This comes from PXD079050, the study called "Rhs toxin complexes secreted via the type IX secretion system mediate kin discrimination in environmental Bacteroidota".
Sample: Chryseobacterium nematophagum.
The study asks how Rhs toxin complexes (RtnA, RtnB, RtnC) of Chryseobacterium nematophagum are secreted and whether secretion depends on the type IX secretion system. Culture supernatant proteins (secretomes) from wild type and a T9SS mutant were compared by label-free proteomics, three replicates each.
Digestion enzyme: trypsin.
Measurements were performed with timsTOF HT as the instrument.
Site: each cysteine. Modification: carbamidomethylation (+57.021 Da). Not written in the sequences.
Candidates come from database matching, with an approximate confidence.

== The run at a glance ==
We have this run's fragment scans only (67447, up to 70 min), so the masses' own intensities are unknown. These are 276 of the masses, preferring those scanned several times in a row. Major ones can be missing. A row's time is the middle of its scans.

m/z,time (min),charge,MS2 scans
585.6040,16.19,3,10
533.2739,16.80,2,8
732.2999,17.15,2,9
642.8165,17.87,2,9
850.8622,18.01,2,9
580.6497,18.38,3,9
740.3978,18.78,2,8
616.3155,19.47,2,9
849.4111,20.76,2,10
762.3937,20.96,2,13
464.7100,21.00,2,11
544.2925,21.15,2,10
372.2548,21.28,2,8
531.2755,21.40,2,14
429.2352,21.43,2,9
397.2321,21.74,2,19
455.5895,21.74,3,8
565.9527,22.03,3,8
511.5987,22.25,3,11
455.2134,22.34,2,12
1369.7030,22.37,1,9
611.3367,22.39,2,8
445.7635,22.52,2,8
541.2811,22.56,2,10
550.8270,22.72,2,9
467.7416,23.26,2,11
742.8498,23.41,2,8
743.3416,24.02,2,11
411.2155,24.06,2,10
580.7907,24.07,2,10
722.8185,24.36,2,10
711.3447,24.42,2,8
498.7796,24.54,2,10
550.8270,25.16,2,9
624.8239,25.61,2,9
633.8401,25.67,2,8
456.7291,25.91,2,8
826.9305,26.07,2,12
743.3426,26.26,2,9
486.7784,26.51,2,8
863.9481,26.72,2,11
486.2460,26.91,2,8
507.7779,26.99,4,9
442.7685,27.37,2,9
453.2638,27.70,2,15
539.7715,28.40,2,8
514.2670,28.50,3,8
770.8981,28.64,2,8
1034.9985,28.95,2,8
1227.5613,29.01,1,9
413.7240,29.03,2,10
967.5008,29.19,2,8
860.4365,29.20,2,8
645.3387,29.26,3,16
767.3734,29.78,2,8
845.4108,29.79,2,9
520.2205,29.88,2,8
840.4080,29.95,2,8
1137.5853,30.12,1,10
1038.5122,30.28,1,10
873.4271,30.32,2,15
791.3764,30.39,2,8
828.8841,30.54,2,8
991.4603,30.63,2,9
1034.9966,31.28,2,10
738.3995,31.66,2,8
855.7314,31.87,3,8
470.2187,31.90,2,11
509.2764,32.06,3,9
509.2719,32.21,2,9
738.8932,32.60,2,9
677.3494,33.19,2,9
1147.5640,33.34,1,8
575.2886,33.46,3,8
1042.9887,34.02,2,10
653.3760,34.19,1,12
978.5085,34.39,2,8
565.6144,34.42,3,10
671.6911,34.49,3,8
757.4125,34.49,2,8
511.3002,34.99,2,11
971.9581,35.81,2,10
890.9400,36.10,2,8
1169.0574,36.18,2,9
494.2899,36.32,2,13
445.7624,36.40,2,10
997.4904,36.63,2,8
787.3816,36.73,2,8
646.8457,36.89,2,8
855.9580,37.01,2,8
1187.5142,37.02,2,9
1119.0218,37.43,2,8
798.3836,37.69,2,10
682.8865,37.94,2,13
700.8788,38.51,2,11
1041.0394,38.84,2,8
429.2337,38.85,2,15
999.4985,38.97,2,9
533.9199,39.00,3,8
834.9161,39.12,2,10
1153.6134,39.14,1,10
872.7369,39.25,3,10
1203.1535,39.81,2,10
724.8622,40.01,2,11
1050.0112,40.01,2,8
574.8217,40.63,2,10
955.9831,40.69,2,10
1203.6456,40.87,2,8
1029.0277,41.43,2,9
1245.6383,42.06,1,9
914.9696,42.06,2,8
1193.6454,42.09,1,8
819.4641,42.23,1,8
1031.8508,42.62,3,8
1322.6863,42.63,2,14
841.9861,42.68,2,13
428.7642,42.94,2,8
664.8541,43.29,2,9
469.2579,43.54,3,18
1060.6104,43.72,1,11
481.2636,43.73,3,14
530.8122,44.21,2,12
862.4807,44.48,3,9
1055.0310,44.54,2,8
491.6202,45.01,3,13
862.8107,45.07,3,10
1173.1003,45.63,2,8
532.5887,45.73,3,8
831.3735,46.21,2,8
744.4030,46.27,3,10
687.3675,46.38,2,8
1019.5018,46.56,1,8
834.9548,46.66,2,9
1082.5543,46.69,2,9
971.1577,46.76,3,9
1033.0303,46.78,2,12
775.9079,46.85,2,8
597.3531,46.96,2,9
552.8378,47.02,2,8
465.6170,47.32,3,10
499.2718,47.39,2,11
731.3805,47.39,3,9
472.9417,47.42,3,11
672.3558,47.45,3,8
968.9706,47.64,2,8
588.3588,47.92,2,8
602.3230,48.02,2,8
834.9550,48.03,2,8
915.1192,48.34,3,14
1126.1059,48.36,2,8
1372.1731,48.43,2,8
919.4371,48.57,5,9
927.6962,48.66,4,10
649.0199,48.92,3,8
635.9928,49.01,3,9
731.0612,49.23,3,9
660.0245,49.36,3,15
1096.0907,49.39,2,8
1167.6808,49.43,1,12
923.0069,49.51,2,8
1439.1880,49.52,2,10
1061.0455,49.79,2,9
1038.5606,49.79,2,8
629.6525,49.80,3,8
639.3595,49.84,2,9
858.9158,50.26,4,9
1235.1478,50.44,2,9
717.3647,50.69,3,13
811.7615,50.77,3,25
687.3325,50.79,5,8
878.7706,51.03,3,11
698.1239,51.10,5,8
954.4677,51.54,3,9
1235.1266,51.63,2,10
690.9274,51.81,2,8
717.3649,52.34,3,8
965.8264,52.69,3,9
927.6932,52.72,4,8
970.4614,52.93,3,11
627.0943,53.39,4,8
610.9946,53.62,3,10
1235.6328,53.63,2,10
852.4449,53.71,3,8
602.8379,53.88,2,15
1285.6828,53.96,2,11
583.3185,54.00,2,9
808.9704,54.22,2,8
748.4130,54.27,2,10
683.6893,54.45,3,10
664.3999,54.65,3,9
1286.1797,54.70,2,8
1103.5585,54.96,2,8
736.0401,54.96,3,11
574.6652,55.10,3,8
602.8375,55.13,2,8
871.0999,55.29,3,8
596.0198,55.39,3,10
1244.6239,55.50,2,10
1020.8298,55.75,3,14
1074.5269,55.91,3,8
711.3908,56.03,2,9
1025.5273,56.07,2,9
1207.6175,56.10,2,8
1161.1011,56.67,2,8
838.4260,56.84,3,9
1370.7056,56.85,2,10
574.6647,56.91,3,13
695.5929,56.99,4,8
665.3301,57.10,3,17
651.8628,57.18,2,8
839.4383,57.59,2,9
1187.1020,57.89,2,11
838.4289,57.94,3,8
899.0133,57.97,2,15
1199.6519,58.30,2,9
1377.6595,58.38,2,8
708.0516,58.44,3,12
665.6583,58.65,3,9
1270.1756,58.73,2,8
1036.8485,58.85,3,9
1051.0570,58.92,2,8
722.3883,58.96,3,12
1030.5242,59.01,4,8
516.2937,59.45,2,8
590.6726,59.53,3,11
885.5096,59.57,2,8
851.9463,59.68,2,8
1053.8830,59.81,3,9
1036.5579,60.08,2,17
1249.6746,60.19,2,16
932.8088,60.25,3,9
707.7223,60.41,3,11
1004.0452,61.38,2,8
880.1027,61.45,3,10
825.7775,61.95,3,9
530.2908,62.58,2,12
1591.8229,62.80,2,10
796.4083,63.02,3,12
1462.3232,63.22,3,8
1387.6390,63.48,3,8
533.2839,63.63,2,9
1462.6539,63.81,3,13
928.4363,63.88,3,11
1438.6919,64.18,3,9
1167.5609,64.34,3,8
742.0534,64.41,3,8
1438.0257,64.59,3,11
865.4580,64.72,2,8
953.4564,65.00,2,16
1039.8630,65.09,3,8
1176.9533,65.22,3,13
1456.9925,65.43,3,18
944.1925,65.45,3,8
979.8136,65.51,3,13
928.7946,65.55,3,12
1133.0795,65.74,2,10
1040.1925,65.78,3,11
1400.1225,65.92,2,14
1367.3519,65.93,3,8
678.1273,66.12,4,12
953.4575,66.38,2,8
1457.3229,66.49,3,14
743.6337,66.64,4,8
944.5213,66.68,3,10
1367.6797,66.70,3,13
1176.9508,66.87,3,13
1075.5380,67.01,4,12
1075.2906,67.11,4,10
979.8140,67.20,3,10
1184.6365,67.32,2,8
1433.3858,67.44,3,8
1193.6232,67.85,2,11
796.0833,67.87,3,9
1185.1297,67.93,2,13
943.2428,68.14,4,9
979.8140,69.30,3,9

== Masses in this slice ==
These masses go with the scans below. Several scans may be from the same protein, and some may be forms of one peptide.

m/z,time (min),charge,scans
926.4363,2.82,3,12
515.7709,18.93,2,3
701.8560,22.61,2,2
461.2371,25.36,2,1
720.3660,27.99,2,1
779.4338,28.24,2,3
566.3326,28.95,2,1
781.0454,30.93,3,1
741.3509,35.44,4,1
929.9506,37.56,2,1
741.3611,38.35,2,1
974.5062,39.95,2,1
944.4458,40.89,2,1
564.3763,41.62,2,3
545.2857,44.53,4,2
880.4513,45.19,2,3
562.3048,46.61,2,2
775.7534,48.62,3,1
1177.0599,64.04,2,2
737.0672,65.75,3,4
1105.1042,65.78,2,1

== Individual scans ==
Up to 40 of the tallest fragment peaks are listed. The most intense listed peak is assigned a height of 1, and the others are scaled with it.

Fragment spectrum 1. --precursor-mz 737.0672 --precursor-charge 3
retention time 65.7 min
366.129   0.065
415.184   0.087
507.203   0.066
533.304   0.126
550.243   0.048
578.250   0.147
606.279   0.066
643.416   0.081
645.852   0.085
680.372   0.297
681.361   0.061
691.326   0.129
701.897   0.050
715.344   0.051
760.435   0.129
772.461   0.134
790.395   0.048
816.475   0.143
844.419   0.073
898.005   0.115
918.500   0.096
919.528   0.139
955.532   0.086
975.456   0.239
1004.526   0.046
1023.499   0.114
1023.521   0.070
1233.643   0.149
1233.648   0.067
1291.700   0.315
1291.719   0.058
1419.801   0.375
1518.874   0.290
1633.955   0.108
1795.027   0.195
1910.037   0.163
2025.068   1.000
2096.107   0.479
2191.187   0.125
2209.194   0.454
Suggested sequence: LADDYLVKPFQFEELLLR
Confidence: 0.99
Interpreted peaks:
* 415.184 = b4
* 578.250 = b5
* 643.416 = y5
* 645.852 = b11^2+
* 691.326 = b6
* 701.897 = y11-NH3^2+
* 772.461 = y6
* 790.395 = b7
* 816.475 = y13^2+
* 898.005 = y14^2+
* 918.500 = b8
* 919.528 = y7
* 955.532 = y15^2+
* 1004.526 = y16-NH3^2+
* 1291.700 = y10
* 1419.801 = y11
* 1518.874 = y12
* 1795.027 = y14
* 1910.037 = y15
* 2025.068 = y16
* 2096.107 = y17
* 2209.194 = precursor
Further peaks fit a co-eluting peptide: DQDKPFLMPIEDVFSITGR [z=3] - y5 533.304, y6 680.372, b7 844.419, y11 1233.648

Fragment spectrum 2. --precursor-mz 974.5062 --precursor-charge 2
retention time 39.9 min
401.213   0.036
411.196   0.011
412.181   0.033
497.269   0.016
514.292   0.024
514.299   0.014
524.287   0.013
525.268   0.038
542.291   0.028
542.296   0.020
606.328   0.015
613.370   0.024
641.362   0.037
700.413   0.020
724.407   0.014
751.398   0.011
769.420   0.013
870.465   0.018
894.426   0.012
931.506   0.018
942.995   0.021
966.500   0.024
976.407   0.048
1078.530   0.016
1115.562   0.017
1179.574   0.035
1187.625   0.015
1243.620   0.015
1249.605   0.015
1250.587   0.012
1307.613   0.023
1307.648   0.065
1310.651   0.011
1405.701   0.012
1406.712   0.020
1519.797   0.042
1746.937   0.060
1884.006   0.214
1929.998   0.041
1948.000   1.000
Suggested sequence: SNGGLLVGATM[Oxidation]TMRPDLAK
Confidence: 0.90
Also possible: SNGGLLVGATMTM[Oxidation]RPDLAK (prob. 0.05)
The site of the modification is ambiguous.
Interpreted peaks for the first candidate:
* 411.196 = b5-H2O
* 412.181 = b5-NH3
* 514.299 = a6
* 524.287 = b6-H2O
* 525.268 = b6-NH3
* 542.291 = b6
* 613.370 = a7
* 641.362 = b7
* 751.398 = b9-H2O
* 769.420 = b9
* 870.465 = b10
* 931.506 = y8
* 1078.530 = y9
* 1179.574 = y10
* 1249.605 = b13
* 1307.648 = y12
* 1405.701 = b14
* 1406.712 = y13
* 1519.797 = y14
* 1746.937 = y17
* 1948.000 = precursor

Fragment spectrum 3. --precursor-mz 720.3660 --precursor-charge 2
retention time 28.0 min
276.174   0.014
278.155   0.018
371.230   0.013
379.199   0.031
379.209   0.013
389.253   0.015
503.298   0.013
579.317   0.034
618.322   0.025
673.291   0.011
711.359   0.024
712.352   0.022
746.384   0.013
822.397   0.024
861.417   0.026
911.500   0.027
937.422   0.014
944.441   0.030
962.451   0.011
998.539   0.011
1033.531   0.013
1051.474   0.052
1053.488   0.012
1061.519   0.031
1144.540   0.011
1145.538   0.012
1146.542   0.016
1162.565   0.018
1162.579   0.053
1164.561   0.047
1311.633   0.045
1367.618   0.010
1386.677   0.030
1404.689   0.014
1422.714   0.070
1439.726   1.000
Suggested sequence: KFINDQDTVTMK
Confidence: 0.99
Interpreted peaks:
* 276.174 = b2
* 278.155 = y2
* 379.199 = y3
* 389.253 = b3
* 503.298 = b4
* 579.317 = y5
* 618.322 = b5
* 711.359 = precursor-H2O^2+
* 746.384 = b6
* 822.397 = y7
* 861.417 = b7
* 937.422 = y8
* 944.441 = b8-H2O
* 962.451 = b8
* 1033.531 = a9
* 1051.474 = y9
* 1061.519 = b9
* 1145.538 = b10-NH3
* 1146.542 = y10-H2O
* 1162.579 = b10
* 1164.561 = y10
* 1311.633 = y11
* 1439.726 = precursor

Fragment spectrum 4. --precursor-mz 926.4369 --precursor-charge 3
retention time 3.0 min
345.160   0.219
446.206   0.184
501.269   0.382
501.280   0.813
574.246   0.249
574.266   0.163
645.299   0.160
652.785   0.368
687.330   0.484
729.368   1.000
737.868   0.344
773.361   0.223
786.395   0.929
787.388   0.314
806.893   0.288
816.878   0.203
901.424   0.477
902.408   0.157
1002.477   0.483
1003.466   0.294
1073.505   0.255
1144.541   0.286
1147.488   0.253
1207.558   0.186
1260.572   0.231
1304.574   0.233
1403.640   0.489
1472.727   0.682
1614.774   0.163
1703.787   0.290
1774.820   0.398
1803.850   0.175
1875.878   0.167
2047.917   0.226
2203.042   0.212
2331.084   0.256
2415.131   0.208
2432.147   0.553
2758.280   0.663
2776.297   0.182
Suggested sequence: no confident match
A peptide near this m/z would explain some peaks: NMVTGAAQMDGAILVCAATDGPMPQTR [z=3] - b3 345.160, b4 446.206, y4 501.280, b6 574.266, b7 645.299, y6 729.368, b8 773.361, y7 786.395, y8 901.424, y10 1073.505, y11 1144.541, b12 1147.488, b13 1260.572, y12 1304.574, y13 1403.640, b15 1472.727, b17 1703.787, b18 1774.820, b19 1875.878, b21 2047.917, y21 2203.042, y23 2331.084, y24 2432.147

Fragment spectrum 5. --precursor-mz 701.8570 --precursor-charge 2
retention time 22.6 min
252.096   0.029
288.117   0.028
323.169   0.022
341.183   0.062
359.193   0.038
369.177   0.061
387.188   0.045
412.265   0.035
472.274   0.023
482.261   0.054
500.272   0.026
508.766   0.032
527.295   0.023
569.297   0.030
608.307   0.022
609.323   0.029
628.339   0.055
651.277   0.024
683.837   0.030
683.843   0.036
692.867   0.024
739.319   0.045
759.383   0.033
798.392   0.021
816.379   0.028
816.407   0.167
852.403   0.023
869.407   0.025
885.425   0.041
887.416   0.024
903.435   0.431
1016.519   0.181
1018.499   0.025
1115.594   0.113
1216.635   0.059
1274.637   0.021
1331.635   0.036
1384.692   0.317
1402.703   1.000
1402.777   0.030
Suggested sequence: EGTVLSGMTDKHK
Confidence: 0.99
Interpreted peaks:
* 288.117 = b3
* 359.193 = a4
* 369.177 = b4-H2O
* 387.188 = b4
* 412.265 = y3
* 472.274 = a5
* 482.261 = b5-H2O
* 500.272 = b5
* 508.766 = y9^2+
* 527.295 = y4
* 569.297 = b6-H2O
* 628.339 = y5
* 759.383 = y6
* 798.392 = y7-H2O
* 816.407 = y7
* 885.425 = y8-H2O
* 903.435 = y8
* 1016.519 = y9
* 1115.594 = y10
* 1216.635 = y11
* 1402.703 = precursor

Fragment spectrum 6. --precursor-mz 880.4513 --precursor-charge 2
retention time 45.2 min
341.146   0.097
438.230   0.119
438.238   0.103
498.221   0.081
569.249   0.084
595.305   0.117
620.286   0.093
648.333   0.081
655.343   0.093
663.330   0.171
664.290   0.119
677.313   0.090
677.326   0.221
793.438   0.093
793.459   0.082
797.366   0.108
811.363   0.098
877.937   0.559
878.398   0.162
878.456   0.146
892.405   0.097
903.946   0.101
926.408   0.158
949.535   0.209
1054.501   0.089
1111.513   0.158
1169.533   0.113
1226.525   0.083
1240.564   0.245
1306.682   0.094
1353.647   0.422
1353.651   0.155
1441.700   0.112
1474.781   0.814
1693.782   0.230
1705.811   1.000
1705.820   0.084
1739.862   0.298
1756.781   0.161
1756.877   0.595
Suggested sequence: NGNPADLQ[Deamidated]GVELIYQK
Confidence: 0.70
Interpreted peaks:
* 438.238 = y3
* 793.438 = y6
* 811.363 = b8
* 949.535 = y8
* 1306.682 = y11
* 1474.781 = y13

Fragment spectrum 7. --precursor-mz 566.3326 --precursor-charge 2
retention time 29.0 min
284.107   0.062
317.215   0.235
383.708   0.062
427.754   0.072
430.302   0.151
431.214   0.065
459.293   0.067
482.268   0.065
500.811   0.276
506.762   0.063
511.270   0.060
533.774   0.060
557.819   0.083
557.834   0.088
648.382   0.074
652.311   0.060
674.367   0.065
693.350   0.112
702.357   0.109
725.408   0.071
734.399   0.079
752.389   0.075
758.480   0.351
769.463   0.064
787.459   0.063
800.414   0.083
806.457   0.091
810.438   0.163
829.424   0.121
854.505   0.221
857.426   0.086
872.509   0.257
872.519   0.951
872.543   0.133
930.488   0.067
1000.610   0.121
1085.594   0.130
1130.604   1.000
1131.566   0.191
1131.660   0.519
Suggested sequence: MKNTNIIGLK
Confidence: 0.99
Interpreted peaks:
* 317.215 = y3
* 427.754 = y8-H2O^2+
* 430.302 = y4
* 500.811 = y9^2+
* 557.819 = precursor-NH3^2+
* 674.367 = a6
* 702.357 = b6
* 758.480 = y7
* 854.505 = y8-H2O
* 872.519 = y8
* 1000.610 = y9
* 1131.660 = precursor

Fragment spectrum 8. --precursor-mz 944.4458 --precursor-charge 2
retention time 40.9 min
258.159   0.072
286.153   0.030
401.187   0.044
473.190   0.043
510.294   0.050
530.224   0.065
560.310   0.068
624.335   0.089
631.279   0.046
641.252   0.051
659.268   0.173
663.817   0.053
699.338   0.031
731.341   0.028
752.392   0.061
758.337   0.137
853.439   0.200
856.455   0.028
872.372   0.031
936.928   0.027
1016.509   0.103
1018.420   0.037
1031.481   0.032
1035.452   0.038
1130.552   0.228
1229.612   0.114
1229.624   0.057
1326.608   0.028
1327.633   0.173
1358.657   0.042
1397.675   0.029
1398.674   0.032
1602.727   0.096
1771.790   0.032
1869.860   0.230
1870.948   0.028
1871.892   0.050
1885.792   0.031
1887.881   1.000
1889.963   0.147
Suggested sequence: WVDEEVNYTQNYLSK
Confidence: 0.99
Interpreted peaks:
* 258.159 = a2
* 286.153 = b2
* 401.187 = b3
* 473.190 = int(VDEE)
* 510.294 = y4
* 530.224 = b4
* 624.335 = y5
* 641.252 = b5-H2O
* 659.268 = b5
* 752.392 = y6
* 758.337 = b6
* 853.439 = y7
* 872.372 = b7
* 1016.509 = y8
* 1018.420 = b8-NH3
* 1035.452 = b8
* 1130.552 = y9
* 1229.612 = y10
* 1358.657 = y11
* 1602.727 = y13
* 1887.881 = precursor

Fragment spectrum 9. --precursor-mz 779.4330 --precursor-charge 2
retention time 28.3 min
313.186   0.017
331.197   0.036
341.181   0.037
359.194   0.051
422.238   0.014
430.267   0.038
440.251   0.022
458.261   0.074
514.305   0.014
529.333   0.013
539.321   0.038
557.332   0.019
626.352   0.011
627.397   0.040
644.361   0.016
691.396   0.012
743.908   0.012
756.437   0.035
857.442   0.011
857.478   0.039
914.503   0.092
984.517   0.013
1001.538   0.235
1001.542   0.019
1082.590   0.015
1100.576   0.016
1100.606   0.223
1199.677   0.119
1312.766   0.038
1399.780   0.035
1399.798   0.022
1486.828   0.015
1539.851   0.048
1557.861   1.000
Suggested sequence: ASSIVVSGTEINRPK
Confidence: 0.99
Interpreted peaks:
* 331.197 = a4
* 341.181 = b4-H2O
* 359.194 = b4
* 430.267 = a5
* 440.251 = b5-H2O
* 458.261 = b5
* 514.305 = y4
* 529.333 = a6
* 539.321 = b6-H2O
* 557.332 = b6
* 626.352 = b7-H2O
* 627.397 = y5
* 644.361 = b7
* 691.396 = y13-H2O^2+
* 743.908 = y14^2+
* 756.437 = y6
* 857.478 = y7
* 914.503 = y8
* 984.517 = y9-NH3
* 1001.538 = y9
* 1082.590 = y10-H2O
* 1100.606 = y10
* 1199.677 = y11
* 1312.766 = y12
* 1399.798 = y13
* 1486.828 = y14
* 1557.861 = precursor

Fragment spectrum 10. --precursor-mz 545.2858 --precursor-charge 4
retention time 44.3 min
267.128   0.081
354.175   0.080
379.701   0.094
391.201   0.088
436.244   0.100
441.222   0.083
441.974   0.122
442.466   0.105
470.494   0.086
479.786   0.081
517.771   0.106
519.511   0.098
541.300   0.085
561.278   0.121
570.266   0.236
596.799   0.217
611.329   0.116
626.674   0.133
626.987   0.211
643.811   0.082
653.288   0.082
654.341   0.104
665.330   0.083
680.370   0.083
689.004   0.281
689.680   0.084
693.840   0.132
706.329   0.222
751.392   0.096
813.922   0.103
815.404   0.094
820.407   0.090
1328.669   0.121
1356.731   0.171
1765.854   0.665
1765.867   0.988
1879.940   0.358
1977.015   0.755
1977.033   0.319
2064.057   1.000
Suggested sequence: not identified

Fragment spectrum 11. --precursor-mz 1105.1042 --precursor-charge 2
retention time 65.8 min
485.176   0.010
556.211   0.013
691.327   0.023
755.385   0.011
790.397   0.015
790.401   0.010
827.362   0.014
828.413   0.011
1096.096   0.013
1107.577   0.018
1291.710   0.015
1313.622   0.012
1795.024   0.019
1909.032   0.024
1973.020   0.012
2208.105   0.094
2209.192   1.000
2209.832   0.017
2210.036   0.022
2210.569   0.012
Same neutral mass as scan 1, in a different charge state and at about the same time. Shared peaks include scan 1's b6, b7, y10 and y14.
Suggested sequence: LADDYLVKPFQFEELLLR
Confidence: 0.60
Interpreted peaks:
* 691.327 = b6
* 790.397 = b7
* 1096.096 = precursor-H2O^2+
* 1291.710 = y10
* 1795.024 = y14
* 2209.192 = precursor

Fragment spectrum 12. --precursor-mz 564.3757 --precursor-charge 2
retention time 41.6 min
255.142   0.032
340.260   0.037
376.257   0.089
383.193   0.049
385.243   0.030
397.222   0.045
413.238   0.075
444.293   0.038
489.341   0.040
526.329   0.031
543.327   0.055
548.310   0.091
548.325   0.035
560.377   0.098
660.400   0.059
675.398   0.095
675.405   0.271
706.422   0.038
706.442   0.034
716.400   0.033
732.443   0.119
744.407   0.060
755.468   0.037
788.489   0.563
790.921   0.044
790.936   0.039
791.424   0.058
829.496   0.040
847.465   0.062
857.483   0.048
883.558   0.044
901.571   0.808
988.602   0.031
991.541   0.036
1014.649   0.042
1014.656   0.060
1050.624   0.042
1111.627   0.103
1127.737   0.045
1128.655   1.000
Suggested sequence: IIIIDAITKK
Confidence: 0.99
Interpreted peaks:
* 340.260 = b3
* 376.257 = y3
* 413.238 = int(IIDA)
* 489.341 = y4
* 560.377 = y5
* 675.405 = y6
* 788.489 = y7
* 883.558 = y8-H2O
* 901.571 = y8
* 1014.656 = y9
* 1127.737 = precursor

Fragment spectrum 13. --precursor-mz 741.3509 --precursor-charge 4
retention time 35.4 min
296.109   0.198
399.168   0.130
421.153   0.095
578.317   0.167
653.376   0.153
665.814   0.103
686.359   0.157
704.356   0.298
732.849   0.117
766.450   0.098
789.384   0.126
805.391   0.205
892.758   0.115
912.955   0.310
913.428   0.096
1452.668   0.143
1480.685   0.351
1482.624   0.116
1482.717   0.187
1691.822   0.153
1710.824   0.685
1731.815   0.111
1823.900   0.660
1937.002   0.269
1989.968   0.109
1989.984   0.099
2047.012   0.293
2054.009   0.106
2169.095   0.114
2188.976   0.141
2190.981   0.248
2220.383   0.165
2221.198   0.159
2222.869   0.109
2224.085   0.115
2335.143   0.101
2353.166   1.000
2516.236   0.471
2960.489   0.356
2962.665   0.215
Suggested sequence: ANTCYPSTMIITSDHDDRVVPAHSFK
Confidence: 0.90
Interpreted peaks:
* 421.153 = int(CYP)
* 578.317 = y10^2+
* 686.359 = y6
* 704.356 = y12^2+
* 805.391 = y14^2+
* 892.758 = y23^3+
* 1710.824 = y15
* 1823.900 = y16
* 1937.002 = y17
* 2169.095 = y19
* 2335.143 = y21-H2O
* 2353.166 = y21
* 2516.236 = y22

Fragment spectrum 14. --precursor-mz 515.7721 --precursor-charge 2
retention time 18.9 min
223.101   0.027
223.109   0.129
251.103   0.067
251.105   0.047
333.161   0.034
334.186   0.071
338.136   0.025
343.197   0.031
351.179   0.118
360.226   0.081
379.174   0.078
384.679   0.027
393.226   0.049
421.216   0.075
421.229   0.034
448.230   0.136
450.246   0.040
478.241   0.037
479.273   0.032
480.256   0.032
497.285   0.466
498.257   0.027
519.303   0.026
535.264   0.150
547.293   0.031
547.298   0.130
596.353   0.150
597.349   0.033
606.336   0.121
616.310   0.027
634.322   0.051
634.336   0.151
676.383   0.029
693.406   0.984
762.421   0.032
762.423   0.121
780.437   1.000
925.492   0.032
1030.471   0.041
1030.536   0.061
Suggested sequence: SYSPVHNVK
Confidence: 0.99
Interpreted peaks:
* 223.109 = a2
* 251.103 = b2
* 334.186 = int(PVH)
* 338.136 = b3
* 343.197 = y3-NH3
* 351.179 = int(VHN)
* 360.226 = y3
* 448.230 = int(PVHN)
* 450.246 = int(VHNV)
* 479.273 = y4-H2O
* 480.256 = y4-NH3
* 497.285 = y4
* 547.298 = int(PVHNV)
* 596.353 = y5
* 676.383 = y6-NH3
* 693.406 = y6
* 762.423 = y7-H2O
* 780.437 = y7
* 925.492 = y8-H2O
* 1030.536 = precursor

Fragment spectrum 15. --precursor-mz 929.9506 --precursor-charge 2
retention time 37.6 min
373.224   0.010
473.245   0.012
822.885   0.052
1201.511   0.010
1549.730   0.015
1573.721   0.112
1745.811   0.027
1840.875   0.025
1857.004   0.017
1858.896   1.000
Suggested sequence: ITAPFKEGDYTYYYK
Confidence: 0.90
Interpreted peaks:
* 473.245 = y3
* 822.885 = y13^2+
* 1201.511 = y9
* 1549.730 = b13
* 1573.721 = y12
* 1745.811 = y14
* 1858.896 = precursor

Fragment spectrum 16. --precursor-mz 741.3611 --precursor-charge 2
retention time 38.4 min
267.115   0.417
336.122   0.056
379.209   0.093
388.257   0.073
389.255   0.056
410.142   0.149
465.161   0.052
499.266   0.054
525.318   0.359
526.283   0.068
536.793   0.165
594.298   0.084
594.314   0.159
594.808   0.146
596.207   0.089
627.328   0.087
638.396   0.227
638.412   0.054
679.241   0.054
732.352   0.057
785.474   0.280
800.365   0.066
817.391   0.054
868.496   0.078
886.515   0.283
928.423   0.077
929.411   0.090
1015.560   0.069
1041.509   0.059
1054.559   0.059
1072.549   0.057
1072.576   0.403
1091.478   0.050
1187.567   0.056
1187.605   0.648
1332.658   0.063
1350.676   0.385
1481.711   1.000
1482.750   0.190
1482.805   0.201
Suggested sequence: MYDGETFLHQIK
Confidence: 0.99
Interpreted peaks:
* 267.115 = a2
* 336.122 = int(YDG)
* 379.209 = int(LHQ)
* 388.257 = y3
* 410.142 = b3
* 465.161 = int(YDGE)
* 499.266 = int(TFLH)
* 525.318 = y4
* 526.283 = int(FLHQ)
* 536.793 = y9^2+
* 594.314 = y10^2+
* 596.207 = b5
* 638.396 = y5
* 679.241 = b6-H2O
* 732.352 = precursor-H2O^2+
* 785.474 = y6
* 868.496 = y7-H2O
* 886.515 = y7
* 1015.560 = y8
* 1054.559 = y9-H2O
* 1072.576 = y9
* 1187.605 = y10
* 1332.658 = y11-H2O
* 1350.676 = y11
* 1481.711 = precursor

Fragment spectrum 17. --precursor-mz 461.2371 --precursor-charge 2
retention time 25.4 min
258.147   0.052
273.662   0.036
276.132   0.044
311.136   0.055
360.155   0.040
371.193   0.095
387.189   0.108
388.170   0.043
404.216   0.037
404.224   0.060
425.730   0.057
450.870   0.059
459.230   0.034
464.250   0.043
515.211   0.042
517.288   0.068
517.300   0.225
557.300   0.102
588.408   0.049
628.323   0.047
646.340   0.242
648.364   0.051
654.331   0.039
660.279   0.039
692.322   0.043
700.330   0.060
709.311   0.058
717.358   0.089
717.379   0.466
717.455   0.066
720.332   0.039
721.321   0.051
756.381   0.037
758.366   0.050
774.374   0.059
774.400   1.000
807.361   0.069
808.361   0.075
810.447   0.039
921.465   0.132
Suggested sequence: FGAELQEK
Confidence: 0.99
Interpreted peaks:
* 258.147 = y2-H2O
* 276.132 = b3
* 371.193 = int(ELQ)
* 387.189 = y3-NH3
* 404.216 = y3
* 517.300 = y4
* 628.323 = y5-H2O
* 646.340 = y5
* 717.379 = y6
* 756.381 = y7-H2O
* 774.400 = y7
* 921.465 = precursor

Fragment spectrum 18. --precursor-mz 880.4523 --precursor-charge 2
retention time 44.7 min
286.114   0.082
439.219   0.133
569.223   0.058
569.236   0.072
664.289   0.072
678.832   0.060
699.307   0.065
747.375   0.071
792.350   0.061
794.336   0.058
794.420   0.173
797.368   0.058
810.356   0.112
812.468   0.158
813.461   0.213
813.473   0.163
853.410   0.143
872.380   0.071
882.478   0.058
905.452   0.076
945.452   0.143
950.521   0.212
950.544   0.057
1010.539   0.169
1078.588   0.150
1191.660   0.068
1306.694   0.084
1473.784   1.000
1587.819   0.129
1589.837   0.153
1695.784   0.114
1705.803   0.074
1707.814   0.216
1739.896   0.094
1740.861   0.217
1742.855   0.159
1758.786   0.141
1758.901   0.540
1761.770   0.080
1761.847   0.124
Suggested sequence: NGNPADLQGVELIYQ[Deamidated]K
Confidence: 0.85
Interpreted peaks:
* 286.114 = b3
* 439.219 = y3
* 569.236 = b6
* 792.350 = b8-H2O
* 794.420 = y6
* 950.521 = y8
* 1078.588 = y9
* 1191.660 = y10
* 1306.694 = y11

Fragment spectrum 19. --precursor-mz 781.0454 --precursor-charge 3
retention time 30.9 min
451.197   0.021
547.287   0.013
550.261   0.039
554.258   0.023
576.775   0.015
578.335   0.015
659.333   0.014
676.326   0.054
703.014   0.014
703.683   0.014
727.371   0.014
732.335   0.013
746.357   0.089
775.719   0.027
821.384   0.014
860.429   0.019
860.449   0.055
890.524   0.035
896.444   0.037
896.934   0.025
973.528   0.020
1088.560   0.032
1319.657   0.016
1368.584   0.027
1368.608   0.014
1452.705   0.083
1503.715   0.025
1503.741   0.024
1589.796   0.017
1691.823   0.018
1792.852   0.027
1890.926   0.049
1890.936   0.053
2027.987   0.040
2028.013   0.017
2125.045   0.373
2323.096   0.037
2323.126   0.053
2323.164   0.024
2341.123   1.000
Suggested sequence: SEPHVTTSPSTEDLLAEEKDR
Confidence: 0.99
Interpreted peaks:
* 451.197 = b4
* 547.287 = y4
* 550.261 = b5
* 676.326 = y5
* 732.335 = b14-H2O^2+
* 821.384 = b8-H2O
* 860.449 = y7
* 896.444 = y16^2+
* 973.528 = y8
* 1088.560 = y9
* 1368.584 = b13
* 1589.796 = y14
* 1890.926 = y17
* 2027.987 = y18
* 2125.045 = y19
* 2341.123 = precursor

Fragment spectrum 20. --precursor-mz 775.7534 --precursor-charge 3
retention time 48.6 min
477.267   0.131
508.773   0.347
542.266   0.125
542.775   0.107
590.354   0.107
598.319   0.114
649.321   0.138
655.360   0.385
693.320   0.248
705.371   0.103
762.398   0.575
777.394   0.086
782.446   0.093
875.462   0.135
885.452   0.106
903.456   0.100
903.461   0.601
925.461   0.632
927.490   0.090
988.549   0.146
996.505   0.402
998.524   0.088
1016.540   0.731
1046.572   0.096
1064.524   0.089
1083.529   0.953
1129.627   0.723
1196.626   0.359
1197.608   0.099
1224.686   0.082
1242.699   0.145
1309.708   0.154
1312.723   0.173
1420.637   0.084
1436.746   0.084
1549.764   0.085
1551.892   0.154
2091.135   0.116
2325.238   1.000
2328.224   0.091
Suggested sequence: SFDKNTPIIIISAYGDISDKK
Confidence: 0.50
Also possible: SFDKNTPIIIISAYGDLSDKK (prob. 0.50)
The I/L forms fit the peaks equally well.
Interpreted peaks for the first candidate:
* 477.267 = y4
* 508.773 = b9^2+
* 542.266 = y10^2+
* 590.354 = y5
* 655.360 = y12^2+
* 693.320 = b6
* 705.371 = y6
* 762.398 = y7
* 875.462 = a8
* 885.452 = b8-H2O
* 903.456 = b8
* 925.461 = y8
* 988.549 = y18^2+
* 996.505 = y9
* 998.524 = b9-H2O
* 1016.540 = b9
* 1083.529 = y10
* 1129.627 = b10
* 1196.626 = y11
* 1224.686 = b11-H2O
* 1242.699 = b11
* 1309.708 = y12
* 1312.723 = b12-NH3
* 2091.135 = y19
* 2325.238 = precursor

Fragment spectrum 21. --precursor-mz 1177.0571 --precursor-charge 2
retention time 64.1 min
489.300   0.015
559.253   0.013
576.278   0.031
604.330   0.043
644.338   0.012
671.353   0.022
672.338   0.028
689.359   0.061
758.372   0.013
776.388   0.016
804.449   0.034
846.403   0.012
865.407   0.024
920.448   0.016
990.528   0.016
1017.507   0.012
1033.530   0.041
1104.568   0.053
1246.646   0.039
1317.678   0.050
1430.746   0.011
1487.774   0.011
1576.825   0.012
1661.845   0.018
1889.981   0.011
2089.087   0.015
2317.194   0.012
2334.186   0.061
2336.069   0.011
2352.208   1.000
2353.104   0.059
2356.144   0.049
Suggested sequence: NVFEDFIAAGEYLQSNGYTSK
Confidence: 0.60
Interpreted peaks:
* 865.407 = b7
* 2353.104 = precursor
Further peaks fit a co-eluting peptide: FNSINISSGIAAANWSIDTGALK [z=2] - y5 489.300, b5 576.278, y6 604.330, b6 689.359, y8 804.449, b9 920.448, y9 990.528, b10 1033.530, b11 1104.568, b13 1246.646, y13 1317.678, y17 1661.845, y21 2089.087

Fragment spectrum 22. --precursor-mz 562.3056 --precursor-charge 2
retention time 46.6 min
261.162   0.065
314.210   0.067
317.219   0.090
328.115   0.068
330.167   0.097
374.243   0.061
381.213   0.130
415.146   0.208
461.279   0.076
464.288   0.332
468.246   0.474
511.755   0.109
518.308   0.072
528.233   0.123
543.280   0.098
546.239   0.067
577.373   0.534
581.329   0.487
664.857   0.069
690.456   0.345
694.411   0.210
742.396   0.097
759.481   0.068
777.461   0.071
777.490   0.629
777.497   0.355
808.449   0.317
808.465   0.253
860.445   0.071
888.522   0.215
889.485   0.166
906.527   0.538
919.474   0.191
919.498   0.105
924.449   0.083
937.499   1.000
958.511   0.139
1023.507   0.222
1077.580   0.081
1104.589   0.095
Suggested sequence: SVENILSSFK
Confidence: 0.99
Interpreted peaks:
* 381.213 = y3
* 468.246 = y4
* 543.280 = b5
* 581.329 = y5
* 694.411 = y6
* 808.449 = y7
* 919.498 = y8-H2O
* 937.499 = y8

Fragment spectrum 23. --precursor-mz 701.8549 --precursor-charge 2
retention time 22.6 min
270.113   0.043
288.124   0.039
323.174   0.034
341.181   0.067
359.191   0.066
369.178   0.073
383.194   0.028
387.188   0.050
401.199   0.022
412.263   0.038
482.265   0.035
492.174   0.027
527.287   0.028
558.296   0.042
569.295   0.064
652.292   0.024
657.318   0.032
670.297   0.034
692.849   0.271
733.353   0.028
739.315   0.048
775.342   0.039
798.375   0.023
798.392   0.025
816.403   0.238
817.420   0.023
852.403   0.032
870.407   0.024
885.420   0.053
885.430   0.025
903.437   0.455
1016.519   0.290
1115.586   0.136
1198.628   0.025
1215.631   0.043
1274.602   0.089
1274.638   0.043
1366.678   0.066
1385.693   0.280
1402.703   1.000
The same precursor as scan 5 and at about the same time. Shared peaks include scan 5's b3, b4, y3, y4, y7, y8, y9 and y10.
Suggested sequence: EGTVLSGMTDKHK
Confidence: 0.99
Interpreted peaks:
* 270.113 = b3-H2O
* 288.124 = b3
* 359.191 = a4
* 369.178 = b4-H2O
* 387.188 = b4
* 412.263 = y3
* 482.265 = b5-H2O
* 527.287 = y4
* 558.296 = y10^2+
* 569.295 = b6-H2O
* 692.849 = precursor-H2O^2+
* 798.392 = y7-H2O
* 816.403 = y7
* 885.420 = y8-H2O
* 903.437 = y8
* 1016.519 = y9
* 1115.586 = y10
* 1198.628 = y11-H2O
* 1402.703 = precursor

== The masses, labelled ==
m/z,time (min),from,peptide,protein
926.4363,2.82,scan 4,not assigned,-
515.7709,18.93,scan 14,SYSPVHNVK,prolyl oligopeptidase (A0A3M7LGG9)
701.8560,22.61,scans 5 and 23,EGTVLSGMTDKHK,prolyl oligopeptidase (A0A3M7LGG9)
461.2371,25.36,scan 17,FGAELQEK,prolyl oligopeptidase (A0A3M7LGG9)
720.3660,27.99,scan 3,KFINDQDTVTMK,fahA
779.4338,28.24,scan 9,ASSIVVSGTEINRPK,fahA
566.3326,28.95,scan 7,MKNTNIIGLK,DNA starvation/stationary phase protection protein (A0A3M7TES5)
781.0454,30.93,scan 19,SEPHVTTSPSTEDLLAEEKDR,grpE
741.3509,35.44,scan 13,ANTCYPSTMIITSDHDDRVVPAHSFK,prolyl oligopeptidase (A0A3M7LGG9)
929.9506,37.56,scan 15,ITAPFKEGDYTYYYK,prolyl oligopeptidase (A0A3M7LGG9)
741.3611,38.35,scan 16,MYDGETFLHQIK,DNA-binding response regulator (A0A3M7L7J1)
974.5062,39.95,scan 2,SNGGLLVGATM[Oxidation]TMRPDLAK (site uncertain),prolyl oligopeptidase (A0A3M7LGG9)
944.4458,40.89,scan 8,WVDEEVNYTQNYLSK,prolyl oligopeptidase (A0A3M7LGG9)
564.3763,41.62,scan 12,IIIIDAITKK,prolyl oligopeptidase (A0A3M7LGG9)
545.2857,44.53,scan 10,not assigned,-
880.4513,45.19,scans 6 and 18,NGNPADLQGVELIYQ[Deamidated]K,grpE
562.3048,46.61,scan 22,SVENILSSFK,DNA starvation/stationary phase protection protein (A0A3M7TES5)
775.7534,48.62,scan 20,SFDKNTPIIIISAYGDISDKK (I or L uncertain),DNA-binding response regulator (A0A3M7L7J1)
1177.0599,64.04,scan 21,NVFEDFIAAGEYLQSNGYTSK (uncertain),"prolyl oligopeptidase (A0A3M7LGG9), if the peptide is right"
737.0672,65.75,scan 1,LADDYLVKPFQFEELLLR,DNA-binding response regulator (A0A3M7L7J1)
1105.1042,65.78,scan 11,LADDYLVKPFQFEELLLR (uncertain),"DNA-binding response regulator (A0A3M7L7J1), if the peptide is right"

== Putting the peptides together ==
- Scans 1, 16 and 20: 3 peptides of DNA-binding response regulator (D1632_17245, A0A3M7L7J1). These scans cover residues 30-41, 68-88 and 94-111 of its 227 residues. Scan 11 may belong here too.
- Scans 2, 5, 8, 12, 13, 14, 15, 17 and 23: 8 peptides of prolyl oligopeptidase (D1632_01215, A0A3M7LGG9). These scans cover residues 59-73, 93-107, 170-179, 211-223, 554-572 and 614-656 of its 701 residues. Scan 21 may belong here too.
- Scans 3 and 9: 2 peptides of fumarylacetoacetase (fahA, A0A3M7LA29). These scans cover residues 163-177 and 381-392 of its 415 residues.
- Scans 7 and 22: 2 peptides of DNA starvation/stationary phase protection protein (D1631_01490, A0A3M7TES5). These scans cover residues 1-10 and 104-113 of its 158 residues.
- Scans 18 and 19: 2 peptides of Protein GrpE (grpE, A0A3M7L9C8). These scans cover residues 25-45 and 96-111 of its 178 residues. Scan 6 may belong here too.